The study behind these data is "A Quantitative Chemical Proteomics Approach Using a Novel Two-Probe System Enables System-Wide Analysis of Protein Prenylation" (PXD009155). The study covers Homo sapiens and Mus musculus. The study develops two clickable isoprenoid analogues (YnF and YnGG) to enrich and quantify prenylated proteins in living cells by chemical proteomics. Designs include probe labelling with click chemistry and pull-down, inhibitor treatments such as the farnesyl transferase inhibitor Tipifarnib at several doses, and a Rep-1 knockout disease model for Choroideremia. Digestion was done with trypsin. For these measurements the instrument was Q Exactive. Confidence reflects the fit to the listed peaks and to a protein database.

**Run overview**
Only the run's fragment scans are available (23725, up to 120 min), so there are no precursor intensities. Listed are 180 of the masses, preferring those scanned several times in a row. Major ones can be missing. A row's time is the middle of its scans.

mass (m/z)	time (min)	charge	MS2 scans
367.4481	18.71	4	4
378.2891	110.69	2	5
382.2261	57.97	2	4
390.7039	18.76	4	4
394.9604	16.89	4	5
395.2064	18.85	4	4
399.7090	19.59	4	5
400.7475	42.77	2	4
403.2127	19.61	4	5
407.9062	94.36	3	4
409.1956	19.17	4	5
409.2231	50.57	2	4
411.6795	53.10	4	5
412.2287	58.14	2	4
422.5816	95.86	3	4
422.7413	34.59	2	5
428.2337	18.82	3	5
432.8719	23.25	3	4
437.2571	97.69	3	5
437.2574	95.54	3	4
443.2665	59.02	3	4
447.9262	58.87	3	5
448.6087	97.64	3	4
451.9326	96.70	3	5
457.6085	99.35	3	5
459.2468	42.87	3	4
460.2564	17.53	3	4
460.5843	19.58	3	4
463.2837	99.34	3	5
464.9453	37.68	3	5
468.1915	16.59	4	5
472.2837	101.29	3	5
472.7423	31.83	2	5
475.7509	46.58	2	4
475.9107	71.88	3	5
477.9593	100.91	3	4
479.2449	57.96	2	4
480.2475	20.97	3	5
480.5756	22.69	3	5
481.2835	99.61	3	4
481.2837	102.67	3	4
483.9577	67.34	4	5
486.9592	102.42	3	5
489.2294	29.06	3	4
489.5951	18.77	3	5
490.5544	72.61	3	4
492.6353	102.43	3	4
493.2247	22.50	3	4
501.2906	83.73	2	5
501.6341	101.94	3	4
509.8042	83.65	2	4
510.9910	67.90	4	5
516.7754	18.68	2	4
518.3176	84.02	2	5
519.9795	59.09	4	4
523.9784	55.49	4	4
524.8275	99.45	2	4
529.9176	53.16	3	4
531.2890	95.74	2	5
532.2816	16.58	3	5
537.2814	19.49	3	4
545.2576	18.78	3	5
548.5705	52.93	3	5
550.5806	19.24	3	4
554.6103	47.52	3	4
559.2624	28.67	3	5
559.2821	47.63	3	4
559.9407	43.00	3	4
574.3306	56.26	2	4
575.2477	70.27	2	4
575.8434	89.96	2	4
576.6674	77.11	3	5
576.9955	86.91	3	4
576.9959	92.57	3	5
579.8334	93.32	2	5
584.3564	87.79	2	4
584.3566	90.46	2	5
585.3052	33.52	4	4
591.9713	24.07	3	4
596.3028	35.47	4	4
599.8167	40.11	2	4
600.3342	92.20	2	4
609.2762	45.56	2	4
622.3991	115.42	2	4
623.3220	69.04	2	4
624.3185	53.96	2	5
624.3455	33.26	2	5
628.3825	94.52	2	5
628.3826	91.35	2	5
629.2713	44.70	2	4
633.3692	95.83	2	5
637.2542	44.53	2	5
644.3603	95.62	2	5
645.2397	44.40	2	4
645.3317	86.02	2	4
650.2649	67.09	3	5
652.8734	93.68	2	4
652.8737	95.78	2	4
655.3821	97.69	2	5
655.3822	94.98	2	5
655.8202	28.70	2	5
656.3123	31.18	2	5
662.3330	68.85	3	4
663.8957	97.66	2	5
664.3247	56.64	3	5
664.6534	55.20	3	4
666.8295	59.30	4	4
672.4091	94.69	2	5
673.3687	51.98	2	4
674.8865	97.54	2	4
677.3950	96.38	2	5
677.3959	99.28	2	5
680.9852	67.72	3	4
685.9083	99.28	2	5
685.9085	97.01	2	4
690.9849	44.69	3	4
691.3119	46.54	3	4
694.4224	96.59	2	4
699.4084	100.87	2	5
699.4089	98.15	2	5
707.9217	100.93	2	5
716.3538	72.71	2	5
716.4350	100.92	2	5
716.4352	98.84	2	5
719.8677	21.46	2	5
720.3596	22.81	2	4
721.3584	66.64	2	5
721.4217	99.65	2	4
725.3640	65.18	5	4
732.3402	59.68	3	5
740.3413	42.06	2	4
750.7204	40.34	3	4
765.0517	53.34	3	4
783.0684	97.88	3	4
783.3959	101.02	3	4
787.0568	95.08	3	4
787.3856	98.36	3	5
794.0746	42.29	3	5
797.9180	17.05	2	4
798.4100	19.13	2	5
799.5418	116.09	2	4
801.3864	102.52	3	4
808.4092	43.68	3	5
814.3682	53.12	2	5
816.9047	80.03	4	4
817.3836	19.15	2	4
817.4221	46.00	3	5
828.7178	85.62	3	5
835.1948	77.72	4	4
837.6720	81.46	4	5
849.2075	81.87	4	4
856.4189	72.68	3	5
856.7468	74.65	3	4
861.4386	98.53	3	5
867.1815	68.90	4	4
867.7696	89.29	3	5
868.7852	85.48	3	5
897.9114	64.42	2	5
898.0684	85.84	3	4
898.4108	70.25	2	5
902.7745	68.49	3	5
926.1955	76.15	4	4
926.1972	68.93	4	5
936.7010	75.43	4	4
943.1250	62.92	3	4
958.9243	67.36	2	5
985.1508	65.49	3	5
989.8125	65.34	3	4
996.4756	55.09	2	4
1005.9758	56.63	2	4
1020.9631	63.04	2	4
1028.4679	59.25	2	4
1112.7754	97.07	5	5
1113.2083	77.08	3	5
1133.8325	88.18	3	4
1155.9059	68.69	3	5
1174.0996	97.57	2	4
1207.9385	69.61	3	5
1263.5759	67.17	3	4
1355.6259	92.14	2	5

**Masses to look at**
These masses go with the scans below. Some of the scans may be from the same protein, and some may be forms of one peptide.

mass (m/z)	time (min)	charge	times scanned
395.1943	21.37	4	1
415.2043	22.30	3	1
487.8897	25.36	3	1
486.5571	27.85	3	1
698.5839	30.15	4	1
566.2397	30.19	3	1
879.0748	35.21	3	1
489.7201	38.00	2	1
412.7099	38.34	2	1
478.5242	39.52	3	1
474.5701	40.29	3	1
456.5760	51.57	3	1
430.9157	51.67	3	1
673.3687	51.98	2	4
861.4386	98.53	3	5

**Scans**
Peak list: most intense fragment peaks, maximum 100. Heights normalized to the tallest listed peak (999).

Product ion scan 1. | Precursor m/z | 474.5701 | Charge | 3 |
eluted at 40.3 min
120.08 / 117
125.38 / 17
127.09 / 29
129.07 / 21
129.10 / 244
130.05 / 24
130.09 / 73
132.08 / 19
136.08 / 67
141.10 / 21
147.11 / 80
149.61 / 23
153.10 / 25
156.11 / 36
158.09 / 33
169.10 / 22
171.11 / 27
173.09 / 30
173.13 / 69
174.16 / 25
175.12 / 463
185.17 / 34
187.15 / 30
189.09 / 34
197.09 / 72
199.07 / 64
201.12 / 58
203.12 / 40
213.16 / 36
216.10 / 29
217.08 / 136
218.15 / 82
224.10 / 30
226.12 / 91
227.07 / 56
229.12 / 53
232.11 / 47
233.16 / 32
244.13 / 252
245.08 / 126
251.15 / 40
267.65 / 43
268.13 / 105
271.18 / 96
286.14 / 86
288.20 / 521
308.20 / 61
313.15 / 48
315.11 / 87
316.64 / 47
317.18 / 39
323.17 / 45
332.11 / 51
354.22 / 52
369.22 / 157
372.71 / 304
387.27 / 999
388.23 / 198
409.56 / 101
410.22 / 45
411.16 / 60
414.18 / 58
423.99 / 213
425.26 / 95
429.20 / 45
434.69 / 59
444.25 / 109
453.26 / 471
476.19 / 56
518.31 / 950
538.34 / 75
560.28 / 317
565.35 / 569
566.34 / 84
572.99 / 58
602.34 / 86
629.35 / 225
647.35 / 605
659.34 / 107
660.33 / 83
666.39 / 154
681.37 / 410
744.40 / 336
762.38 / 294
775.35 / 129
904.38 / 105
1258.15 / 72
Match: KDSISEDEMVLR
ID confidence: confident
Peak assignments: 158.09 y1-NH3, 173.13 internal SI-CO, 175.12 y1, 185.17 internal VL-CO, 189.09 internal SE-CO, 199.07 internal SE-H2O, 201.12 internal SI, 213.16 internal VL, 217.08 internal SE, 226.12 b2-H2O, 227.07 internal ED-H2O, 244.13 b2, 245.08 internal ED, 251.15 y4-NH3++, 271.18 y2-NH3, 288.20 y2, 313.15 b3-H2O, 332.11 internal SED, 387.27 y3, 444.25 b4, 518.31 y4, 629.35 y5-H2O, 647.35 y5, 762.38 y6, 775.35 b7

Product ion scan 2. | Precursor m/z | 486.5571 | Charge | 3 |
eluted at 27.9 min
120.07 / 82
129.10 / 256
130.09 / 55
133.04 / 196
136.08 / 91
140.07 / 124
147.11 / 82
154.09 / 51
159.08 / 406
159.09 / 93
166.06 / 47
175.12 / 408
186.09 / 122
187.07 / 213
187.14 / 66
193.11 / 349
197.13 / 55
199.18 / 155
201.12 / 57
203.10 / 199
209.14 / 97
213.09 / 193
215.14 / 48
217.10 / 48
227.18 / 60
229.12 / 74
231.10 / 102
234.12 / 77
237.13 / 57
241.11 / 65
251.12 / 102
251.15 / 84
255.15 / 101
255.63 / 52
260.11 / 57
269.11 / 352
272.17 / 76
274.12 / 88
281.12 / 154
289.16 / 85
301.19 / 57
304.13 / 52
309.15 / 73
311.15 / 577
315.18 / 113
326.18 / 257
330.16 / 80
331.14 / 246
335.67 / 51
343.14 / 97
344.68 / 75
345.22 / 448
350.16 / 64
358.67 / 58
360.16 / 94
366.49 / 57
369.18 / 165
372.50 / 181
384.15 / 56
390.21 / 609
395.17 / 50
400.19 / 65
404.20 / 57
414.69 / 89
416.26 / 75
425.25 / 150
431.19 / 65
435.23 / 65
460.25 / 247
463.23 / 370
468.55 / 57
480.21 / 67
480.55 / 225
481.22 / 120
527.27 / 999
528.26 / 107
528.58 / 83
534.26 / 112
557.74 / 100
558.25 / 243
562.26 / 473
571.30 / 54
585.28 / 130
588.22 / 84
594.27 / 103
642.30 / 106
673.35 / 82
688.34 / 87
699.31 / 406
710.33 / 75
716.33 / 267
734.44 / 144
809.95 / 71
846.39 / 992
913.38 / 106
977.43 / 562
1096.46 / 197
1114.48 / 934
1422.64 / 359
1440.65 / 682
Match: ETIHMFGDHTNR
ID confidence: confident
Peak assignments: 175.12 y1, 203.10 a2, 213.09 b2-H2O, 231.10 b2, 289.16 y2, 350.16 y6++, 390.21 y3, 414.69 y7-H2O++, 463.23 b4-H2O, 480.21 y8-H2O++, 480.55 parent-H2O+++, 527.27 y4, 557.74 y9++, 594.27 b5-H2O, 642.30 y5, 699.31 y6, 846.39 y7, 913.38 b8-H2O, 977.43 y8, 1096.46 y9-H2O, 1114.48 y9

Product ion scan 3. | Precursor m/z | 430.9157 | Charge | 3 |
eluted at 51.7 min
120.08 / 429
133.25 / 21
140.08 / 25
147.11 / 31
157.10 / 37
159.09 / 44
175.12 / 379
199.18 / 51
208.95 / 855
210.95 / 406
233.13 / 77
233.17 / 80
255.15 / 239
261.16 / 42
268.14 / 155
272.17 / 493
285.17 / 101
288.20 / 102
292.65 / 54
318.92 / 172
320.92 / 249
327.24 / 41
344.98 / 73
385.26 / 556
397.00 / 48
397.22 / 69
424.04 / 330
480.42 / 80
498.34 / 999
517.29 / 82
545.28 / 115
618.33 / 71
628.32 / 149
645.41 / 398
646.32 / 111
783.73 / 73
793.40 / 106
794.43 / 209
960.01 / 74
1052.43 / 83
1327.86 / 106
Match: QRPYTFLLPR
ID confidence: confident
Peak assignments: 175.12 y1, 233.17 internal FL-CO, 255.15 y2-NH3, 261.16 internal FL, 268.14 b2-NH3, 272.17 y2, 285.17 b2, 385.26 y3, 498.34 y4, 517.29 a4, 545.28 b4, 628.32 b5-H2O, 645.41 y5, 793.40 b6

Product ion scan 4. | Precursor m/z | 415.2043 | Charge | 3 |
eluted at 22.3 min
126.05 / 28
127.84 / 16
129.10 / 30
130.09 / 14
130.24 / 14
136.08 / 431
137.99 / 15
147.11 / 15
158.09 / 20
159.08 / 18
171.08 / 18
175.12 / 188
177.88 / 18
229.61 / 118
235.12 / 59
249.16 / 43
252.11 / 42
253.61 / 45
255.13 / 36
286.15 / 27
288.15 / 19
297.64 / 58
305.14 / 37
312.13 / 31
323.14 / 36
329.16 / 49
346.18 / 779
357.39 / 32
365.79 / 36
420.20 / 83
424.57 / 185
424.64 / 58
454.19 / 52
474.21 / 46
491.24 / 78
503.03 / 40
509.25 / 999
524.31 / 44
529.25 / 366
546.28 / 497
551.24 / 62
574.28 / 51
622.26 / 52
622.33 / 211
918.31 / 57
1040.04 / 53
Match: APHNAMLYGNR
ID confidence: confident
Peak assignments: 136.08 Imm-Y, 158.09 y1-NH3, 175.12 y1, 235.12 internal PH, 252.11 internal HN, 255.13 y4++, 288.15 b3-H2O, 323.14 internal HNA, 329.16 y3-NH3, 346.18 y3, 420.20 b4, 454.19 internal HNAM, 474.21 b5-NH3, 491.24 b5, 509.25 y4, 551.24 internal PHNAM, 622.33 y5

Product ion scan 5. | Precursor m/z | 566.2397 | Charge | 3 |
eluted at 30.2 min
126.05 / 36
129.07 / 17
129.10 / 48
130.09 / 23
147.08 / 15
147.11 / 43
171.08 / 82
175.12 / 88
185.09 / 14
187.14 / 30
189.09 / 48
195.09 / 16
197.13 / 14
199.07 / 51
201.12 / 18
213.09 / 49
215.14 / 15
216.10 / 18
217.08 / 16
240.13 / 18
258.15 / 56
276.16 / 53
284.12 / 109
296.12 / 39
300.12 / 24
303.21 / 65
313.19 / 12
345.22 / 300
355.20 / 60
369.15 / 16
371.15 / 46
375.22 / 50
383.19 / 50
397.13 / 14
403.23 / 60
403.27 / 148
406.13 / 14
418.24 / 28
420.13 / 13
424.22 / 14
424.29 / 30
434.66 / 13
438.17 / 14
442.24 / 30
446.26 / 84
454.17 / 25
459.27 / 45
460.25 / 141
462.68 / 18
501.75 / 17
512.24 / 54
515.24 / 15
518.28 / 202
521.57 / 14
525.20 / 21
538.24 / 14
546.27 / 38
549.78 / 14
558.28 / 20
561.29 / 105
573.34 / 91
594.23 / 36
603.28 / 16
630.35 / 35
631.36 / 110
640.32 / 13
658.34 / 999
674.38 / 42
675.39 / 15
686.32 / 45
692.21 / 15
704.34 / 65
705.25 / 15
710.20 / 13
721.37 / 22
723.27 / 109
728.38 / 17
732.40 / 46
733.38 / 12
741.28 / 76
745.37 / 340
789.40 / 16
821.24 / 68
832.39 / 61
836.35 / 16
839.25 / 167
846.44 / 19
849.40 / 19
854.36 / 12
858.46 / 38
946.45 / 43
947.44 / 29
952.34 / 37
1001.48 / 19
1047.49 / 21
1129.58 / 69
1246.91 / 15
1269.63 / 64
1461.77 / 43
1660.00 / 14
Match: SSGHS(ph)SSELSPDAVEK
ID confidence: leaning
Close rivals: SSGHSS(ph)SELSPDAVEK [doubtful]
Peak assignments for the first candidate: 129.10 y1-H2O, 130.09 y1-NH3, 147.08 a2, 147.11 y1, 185.09 internal SP, 189.09 internal SE-CO, 195.09 internal GH, 199.07 internal SE-H2O, 201.12 internal LS, 213.09 internal PD, 217.08 internal SE, 258.15 y2-H2O, 276.16 y2, 284.12 internal PDA, 300.12 internal SPD, 369.15 b4, 371.15 internal SPDA, 375.22 y3, 383.19 internal PDAV, 420.13 b8++, 438.17 b5-H3PO4, 446.26 y4, 512.24 internal PDAVE, 525.20 b6-H3PO4, 561.29 y5, 658.34 y6, 692.21 b7-H2O, 741.28 b8-H3PO4, 745.37 y7, 821.24 b8-H2O, 839.25 b8, 854.36 b9-H3PO4, 858.46 y8, 952.34 b9

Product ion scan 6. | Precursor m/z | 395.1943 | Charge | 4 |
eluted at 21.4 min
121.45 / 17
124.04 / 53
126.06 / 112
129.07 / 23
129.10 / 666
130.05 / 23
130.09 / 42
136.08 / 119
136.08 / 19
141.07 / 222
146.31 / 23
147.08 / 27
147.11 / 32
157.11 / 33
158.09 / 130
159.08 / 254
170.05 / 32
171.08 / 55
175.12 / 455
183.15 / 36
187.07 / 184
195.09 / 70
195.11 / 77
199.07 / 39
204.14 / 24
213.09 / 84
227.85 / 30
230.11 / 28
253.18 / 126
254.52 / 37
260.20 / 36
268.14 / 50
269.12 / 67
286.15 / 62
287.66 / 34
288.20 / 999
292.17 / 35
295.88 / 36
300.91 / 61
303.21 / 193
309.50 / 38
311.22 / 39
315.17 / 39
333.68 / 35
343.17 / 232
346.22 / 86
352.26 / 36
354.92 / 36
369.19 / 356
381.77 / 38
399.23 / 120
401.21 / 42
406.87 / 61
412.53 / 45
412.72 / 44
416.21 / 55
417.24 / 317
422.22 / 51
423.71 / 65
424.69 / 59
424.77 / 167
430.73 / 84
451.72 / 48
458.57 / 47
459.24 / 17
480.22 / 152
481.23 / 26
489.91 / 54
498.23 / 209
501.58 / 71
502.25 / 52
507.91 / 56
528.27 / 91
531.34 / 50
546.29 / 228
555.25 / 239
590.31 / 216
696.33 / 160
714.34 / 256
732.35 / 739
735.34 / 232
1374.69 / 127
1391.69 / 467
Match: GERPDYKGEEELR
ID confidence: confident
Peak assignments: 136.08 Imm-Y, 157.11 y1-H2O, 158.09 y1-NH3, 159.08 a2, 175.12 y1, 187.07 b2, 213.09 internal PD, 269.12 b5-H2O++, 288.20 y2, 292.17 internal YK, 315.17 a3, 343.17 b3, 369.19 internal RPD, 399.23 y3-H2O, 412.53 y10+++, 417.24 y3, 423.71 b7++, 430.73 y7++, 498.23 internal ERPD, 528.27 y4-H2O, 546.29 y4, 555.25 b5, 714.34 y6-H2O, 732.35 y6, 1391.69 y11

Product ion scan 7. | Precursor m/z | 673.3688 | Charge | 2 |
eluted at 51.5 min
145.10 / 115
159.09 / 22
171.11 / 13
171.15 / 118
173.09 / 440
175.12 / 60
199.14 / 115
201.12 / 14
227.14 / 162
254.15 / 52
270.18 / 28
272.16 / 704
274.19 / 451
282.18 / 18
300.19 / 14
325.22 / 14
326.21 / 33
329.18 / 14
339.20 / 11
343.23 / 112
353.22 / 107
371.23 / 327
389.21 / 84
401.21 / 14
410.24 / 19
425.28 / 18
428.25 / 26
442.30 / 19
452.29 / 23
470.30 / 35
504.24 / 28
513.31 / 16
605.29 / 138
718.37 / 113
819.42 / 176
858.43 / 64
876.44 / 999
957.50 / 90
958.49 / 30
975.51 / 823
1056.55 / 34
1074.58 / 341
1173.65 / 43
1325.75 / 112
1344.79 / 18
Match: TAVVVGTITDDVR
ID confidence: confident
Peak assignments: 145.10 a2, 171.11 internal AV, 171.15 internal VV-CO, 173.09 b2, 175.12 y1, 199.14 internal VV, 254.15 b3-H2O, 270.18 internal AVV, 272.16 b3, 274.19 y2, 343.23 a4, 353.22 b4-H2O, 371.23 b4, 389.21 y3, 401.21 y7-H2O++, 442.30 a5, 452.29 b5-H2O, 470.30 b5, 504.24 y4, 605.29 y5, 718.37 y6, 819.42 y7, 858.43 y8-H2O, 876.44 y8, 957.50 y9-H2O, 975.51 y9, 1074.58 y10, 1173.65 y11

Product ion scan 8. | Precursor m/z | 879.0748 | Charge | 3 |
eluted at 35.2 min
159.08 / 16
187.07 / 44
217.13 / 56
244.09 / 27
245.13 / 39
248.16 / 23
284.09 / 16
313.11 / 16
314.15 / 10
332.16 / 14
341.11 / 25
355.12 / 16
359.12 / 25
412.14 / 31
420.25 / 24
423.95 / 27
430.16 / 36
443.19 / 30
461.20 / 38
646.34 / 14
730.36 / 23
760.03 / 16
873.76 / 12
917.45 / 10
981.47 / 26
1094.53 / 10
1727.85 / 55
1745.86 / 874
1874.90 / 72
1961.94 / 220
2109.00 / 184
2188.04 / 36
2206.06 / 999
Match: GEGDAPFSEPGTTSTQRPSSPETATK
ID confidence: fairly confident
Peak assignments: 159.08 a2, 187.07 b2, 217.13 internal PF-CO, 244.09 b3, 245.13 internal PF, 248.16 y2, 314.15 internal PFS-H2O, 332.16 internal PFS, 341.11 b4-H2O, 359.12 b4, 412.14 b5-H2O, 420.25 y4, 430.16 b5, 461.20 internal PFSE, 646.34 y6, 917.45 y9, 981.47 y19++, 1094.53 y21-H2O++, 1727.85 y17-H2O, 1745.86 y17, 1874.90 y18, 1961.94 y19, 2109.00 y20, 2188.04 y21-H2O, 2206.06 y21

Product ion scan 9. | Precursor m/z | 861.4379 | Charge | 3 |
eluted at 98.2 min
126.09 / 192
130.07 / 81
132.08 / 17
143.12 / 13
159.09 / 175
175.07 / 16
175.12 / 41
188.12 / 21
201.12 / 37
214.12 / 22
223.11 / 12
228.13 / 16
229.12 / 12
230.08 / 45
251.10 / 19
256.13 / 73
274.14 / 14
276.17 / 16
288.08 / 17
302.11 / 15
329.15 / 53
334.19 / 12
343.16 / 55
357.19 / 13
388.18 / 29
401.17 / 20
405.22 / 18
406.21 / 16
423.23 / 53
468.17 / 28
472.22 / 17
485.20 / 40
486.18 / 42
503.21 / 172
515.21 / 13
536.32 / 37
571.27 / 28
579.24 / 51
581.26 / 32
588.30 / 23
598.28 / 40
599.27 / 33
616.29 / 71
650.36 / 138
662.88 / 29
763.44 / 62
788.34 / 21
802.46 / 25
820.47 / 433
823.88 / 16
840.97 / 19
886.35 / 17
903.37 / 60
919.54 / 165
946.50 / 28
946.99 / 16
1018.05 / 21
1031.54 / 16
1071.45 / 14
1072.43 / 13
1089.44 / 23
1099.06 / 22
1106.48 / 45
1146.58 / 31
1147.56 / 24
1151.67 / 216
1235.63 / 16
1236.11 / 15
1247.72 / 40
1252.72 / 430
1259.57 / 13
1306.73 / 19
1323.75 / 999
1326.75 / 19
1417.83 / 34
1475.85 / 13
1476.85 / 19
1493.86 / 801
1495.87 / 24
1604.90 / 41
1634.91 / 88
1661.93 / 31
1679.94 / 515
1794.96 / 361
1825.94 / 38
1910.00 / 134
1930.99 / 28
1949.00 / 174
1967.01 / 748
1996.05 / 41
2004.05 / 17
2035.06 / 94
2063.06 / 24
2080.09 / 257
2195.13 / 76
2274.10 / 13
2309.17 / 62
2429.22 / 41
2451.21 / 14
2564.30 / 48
Match: not identified

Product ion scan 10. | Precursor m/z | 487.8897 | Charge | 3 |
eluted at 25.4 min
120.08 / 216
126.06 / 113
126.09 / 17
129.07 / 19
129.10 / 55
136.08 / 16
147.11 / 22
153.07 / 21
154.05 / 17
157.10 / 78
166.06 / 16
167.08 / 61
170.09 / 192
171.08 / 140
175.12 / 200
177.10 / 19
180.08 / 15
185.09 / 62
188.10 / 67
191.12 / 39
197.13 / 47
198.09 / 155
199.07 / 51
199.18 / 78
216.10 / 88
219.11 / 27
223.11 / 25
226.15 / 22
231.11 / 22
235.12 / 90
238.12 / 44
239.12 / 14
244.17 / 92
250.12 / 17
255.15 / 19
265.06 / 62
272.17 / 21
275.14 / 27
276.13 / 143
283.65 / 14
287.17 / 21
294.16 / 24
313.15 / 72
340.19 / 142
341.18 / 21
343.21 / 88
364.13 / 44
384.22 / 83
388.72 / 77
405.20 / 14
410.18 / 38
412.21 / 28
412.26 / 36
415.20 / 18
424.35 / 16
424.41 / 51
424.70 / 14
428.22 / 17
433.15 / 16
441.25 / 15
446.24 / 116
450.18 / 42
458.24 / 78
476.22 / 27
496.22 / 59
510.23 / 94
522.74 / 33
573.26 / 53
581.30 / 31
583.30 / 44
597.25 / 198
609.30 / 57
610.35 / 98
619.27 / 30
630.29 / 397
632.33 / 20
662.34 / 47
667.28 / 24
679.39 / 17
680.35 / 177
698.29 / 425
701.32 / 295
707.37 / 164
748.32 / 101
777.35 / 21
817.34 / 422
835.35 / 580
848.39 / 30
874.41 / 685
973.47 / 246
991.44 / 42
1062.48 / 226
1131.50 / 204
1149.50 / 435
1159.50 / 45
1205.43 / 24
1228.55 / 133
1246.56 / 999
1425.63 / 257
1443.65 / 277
Match: QSPSAGVHTFC(cam)DR
ID confidence: confident
Peak assignments: 129.07 internal AG, 129.10 internal GV-CO, 157.10 internal GV, 167.08 internal SP-H2O, 175.12 y1, 185.09 internal SP, 188.10 a2, 198.09 b2-H2O, 199.07 b2-NH3, 216.10 b2, 239.12 internal HT, 294.16 internal GVH, 313.15 b3, 424.70 b9-NH3++, 433.15 y3-NH3, 450.18 y3, 496.22 y8++, 510.23 b6-H2O, 522.74 y9-H2O++, 597.25 y4, 609.30 b7-H2O, 698.29 y5, 817.34 y6-H2O, 835.35 y6, 848.39 b9-NH3, 991.44 y8, 1062.48 y9, 1131.50 y10-H2O, 1228.55 y11-H2O, 1246.56 y11

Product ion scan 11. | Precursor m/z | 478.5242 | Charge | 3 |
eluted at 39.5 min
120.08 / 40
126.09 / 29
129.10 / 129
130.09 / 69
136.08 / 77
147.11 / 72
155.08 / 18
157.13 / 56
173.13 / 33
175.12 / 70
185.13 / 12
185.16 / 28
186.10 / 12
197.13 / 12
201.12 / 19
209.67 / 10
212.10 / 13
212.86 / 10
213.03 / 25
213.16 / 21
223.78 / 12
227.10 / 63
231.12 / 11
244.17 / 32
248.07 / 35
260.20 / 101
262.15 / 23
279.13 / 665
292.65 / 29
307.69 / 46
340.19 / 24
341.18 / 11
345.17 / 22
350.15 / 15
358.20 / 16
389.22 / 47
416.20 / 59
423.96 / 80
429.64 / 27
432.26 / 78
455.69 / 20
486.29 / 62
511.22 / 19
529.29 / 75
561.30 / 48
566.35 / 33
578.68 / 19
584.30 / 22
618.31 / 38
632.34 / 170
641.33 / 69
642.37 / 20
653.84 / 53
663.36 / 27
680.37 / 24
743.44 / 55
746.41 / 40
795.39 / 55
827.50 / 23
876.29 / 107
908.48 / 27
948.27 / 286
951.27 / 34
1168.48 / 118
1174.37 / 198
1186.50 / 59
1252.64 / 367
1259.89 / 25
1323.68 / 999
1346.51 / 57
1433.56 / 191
Match: SC(cam)FESSPDPELK, carrying a calcium ion in place of two protons (+37.947 Da) at an undetermined site
ID confidence: fairly confident
Peak assignments: 120.08 Imm-F, 129.10 y1-H2O, 130.09 y1-NH3, 147.11 y1, 248.07 b2, 260.20 y2, 340.19 internal PEL, 455.69 y8++, 486.29 y4, 948.27 b8, 1168.48 y10-H2O, 1174.37 b10, 1186.50 y10, 1346.51 y11, 1433.56 parent

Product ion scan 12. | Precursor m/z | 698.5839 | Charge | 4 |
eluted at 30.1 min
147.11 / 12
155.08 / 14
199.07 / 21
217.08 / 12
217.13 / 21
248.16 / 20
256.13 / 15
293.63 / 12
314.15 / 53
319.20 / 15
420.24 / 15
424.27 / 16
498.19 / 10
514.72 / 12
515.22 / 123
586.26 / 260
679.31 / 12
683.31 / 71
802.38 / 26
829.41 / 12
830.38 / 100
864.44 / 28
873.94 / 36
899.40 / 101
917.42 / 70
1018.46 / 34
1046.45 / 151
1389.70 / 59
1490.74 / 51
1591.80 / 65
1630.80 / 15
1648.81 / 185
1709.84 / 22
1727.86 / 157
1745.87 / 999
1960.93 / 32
Compared with scan 8, the neutral mass is about 156.10 Da heavier. The peaks in common include scan 8's y2, y4 and y17. Shifted by that mass: scan 8's b4 to 515.22 (b5 here), b5 to 586.26 (b6 here).
Match: RGEGDAPFSEPGTTSTQRPSSPETATK
ID confidence: confident
Peak assignments: 147.11 y1, 155.08 internal PG, 199.07 internal SE-H2O, 217.08 internal SE, 248.16 y2, 256.13 internal PGT, 293.63 b6++, 319.20 y3, 420.24 y4, 498.19 b5-NH3, 514.72 b10-H2O++, 515.22 b5, 586.26 b6, 683.31 b7, 802.38 a8, 830.38 b8, 864.44 y17-H2O++, 899.40 b9-H2O, 1018.46 a10, 1046.45 b10, 1389.70 y13, 1490.74 y14, 1591.80 y15, 1630.80 y16-H2O, 1648.81 y16, 1727.86 y17-H2O, 1745.87 y17

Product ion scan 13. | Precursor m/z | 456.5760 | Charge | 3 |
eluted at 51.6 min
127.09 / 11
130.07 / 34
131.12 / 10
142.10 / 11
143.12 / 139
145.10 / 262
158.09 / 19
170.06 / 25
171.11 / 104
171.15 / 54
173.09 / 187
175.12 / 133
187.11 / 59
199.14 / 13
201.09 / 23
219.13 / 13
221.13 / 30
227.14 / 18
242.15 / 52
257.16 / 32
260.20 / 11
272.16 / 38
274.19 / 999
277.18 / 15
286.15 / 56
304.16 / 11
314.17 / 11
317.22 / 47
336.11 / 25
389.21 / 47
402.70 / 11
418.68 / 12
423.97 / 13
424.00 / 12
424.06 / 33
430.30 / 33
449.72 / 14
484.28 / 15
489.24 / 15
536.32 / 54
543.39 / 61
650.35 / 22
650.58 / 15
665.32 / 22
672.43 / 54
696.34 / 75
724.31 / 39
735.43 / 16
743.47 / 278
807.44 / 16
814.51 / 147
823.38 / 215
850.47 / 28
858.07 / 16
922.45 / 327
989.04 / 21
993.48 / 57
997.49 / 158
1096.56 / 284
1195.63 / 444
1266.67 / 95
Against scan 7, this peptide measures about 21.98 Da heavier. The peaks in common include scan 7's b2, b3, y1, y2 and y3. Moved by the same mass: that scan's y9 to 997.49, y10 to 1096.56, y11 to 1195.63.
Match: TAVVVGTITDDVR and a sodium ion in place of a proton (+21.982 Da), position not fixed by the fragments
ID confidence: fairly confident
Peak assignments: 143.12 internal AV-CO, 145.10 a2, 158.09 y1-NH3, 171.11 internal AV, 171.15 internal VV-CO, 173.09 b2, 175.12 y1, 199.14 internal VV, 257.16 y2-NH3, 272.16 b3, 274.19 y2, 389.21 y3, 449.72 y8++, 997.49 y9, 1096.56 y10, 1195.63 y11, 1266.67 y12

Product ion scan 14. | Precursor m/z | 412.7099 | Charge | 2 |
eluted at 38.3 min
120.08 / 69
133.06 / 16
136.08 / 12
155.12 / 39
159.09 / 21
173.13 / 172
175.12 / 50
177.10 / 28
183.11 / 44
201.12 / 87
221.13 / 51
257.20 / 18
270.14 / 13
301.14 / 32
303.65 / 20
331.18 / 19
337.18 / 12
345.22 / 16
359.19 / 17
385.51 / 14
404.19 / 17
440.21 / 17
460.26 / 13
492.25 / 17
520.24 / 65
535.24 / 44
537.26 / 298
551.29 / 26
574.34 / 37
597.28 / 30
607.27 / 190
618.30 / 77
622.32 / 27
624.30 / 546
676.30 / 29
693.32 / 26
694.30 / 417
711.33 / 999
Match: LSYGE(cam)AK
ID confidence: doubtful
Close rivals: TVSSSSTR [doubtful]; LSYGEAK(cam) [doubtful]
Peak assignments for the first candidate: 136.08 Imm-Y, 173.13 a2, 183.11 b2-H2O, 201.12 b2, 303.65 y5-H2O++, 404.19 parent-NH3++, 607.27 b5, 624.30 y5, 693.32 y6-H2O, 694.30 y6-NH3, 711.33 y6

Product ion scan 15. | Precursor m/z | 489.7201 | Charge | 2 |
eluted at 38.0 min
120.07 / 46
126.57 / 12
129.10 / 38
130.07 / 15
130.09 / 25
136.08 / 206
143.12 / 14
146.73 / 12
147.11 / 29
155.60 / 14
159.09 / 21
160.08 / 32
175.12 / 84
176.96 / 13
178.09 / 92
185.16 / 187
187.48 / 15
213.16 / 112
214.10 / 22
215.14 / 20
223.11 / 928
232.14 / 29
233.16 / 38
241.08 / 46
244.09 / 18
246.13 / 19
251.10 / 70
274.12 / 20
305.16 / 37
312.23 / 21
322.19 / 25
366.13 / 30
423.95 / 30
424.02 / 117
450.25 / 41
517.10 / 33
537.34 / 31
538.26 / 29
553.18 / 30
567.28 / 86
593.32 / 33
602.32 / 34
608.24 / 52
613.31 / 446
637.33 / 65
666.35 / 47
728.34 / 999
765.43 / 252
Match: SYDYQFR
ID confidence: confident
Peak assignments: 136.08 Imm-Y, 175.12 y1, 223.11 a2, 251.10 b2, 305.16 y2-NH3, 322.19 y2, 366.13 b3, 450.25 y3, 613.31 y4, 728.34 y5

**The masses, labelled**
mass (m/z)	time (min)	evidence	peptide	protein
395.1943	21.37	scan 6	GERPDYKGEEELR	SRRM2
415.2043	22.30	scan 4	APHNAMLYGNR	WDTC1
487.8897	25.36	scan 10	QSPSAGVHTFC(cam)DR	WDTC1
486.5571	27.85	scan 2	ETIHMFGDHTNR	WDTC1
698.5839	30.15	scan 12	RGEGDAPFSEPGTTSTQRPSSPETATK	SRRM2
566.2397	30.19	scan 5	SSGHS(ph)SSELSPDAVEK (site uncertain)	SRRM2
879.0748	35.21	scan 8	GEGDAPFSEPGTTSTQRPSSPETATK	SRRM2
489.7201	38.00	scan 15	SYDYQFR	WDTC1
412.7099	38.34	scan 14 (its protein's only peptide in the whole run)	LSYGE(cam)AK (only a guess)	ADAR, if the peptide is right (rests on one peptide)
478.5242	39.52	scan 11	SC(cam)FESSPDPELK + a calcium ion in place of two protons (+37.947 Da) (site open)	SRRM2
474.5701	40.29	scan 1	KDSISEDEMVLR	WDTC1
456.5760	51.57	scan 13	TAVVVGTITDDVR plus a sodium ion in place of a proton (+21.982 Da), site not determined	RPL18
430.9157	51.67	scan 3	QRPYTFLLPR	WDTC1
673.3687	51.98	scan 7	TAVVVGTITDDVR	RPL18
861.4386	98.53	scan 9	unassigned	-

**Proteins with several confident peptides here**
- Scans 1, 2, 3, 4, 10 and 15: 6 peptides of WD and tetratricopeptide repeats protein 1 (WDTC1, Q8N5D0). These scans cover residues 125-136, 226-238, 301-310, 392-402, 509-520 and 523-529 of its 677 residues.
- Scans 5, 6, 8, 11 and 12: 5 peptides of Serine/arginine repetitive matrix protein 2 (SRRM2, Q9UQ35). These scans cover residues 31-43, 303-329, 871-882 and 1378-1393 of its 2752 residues.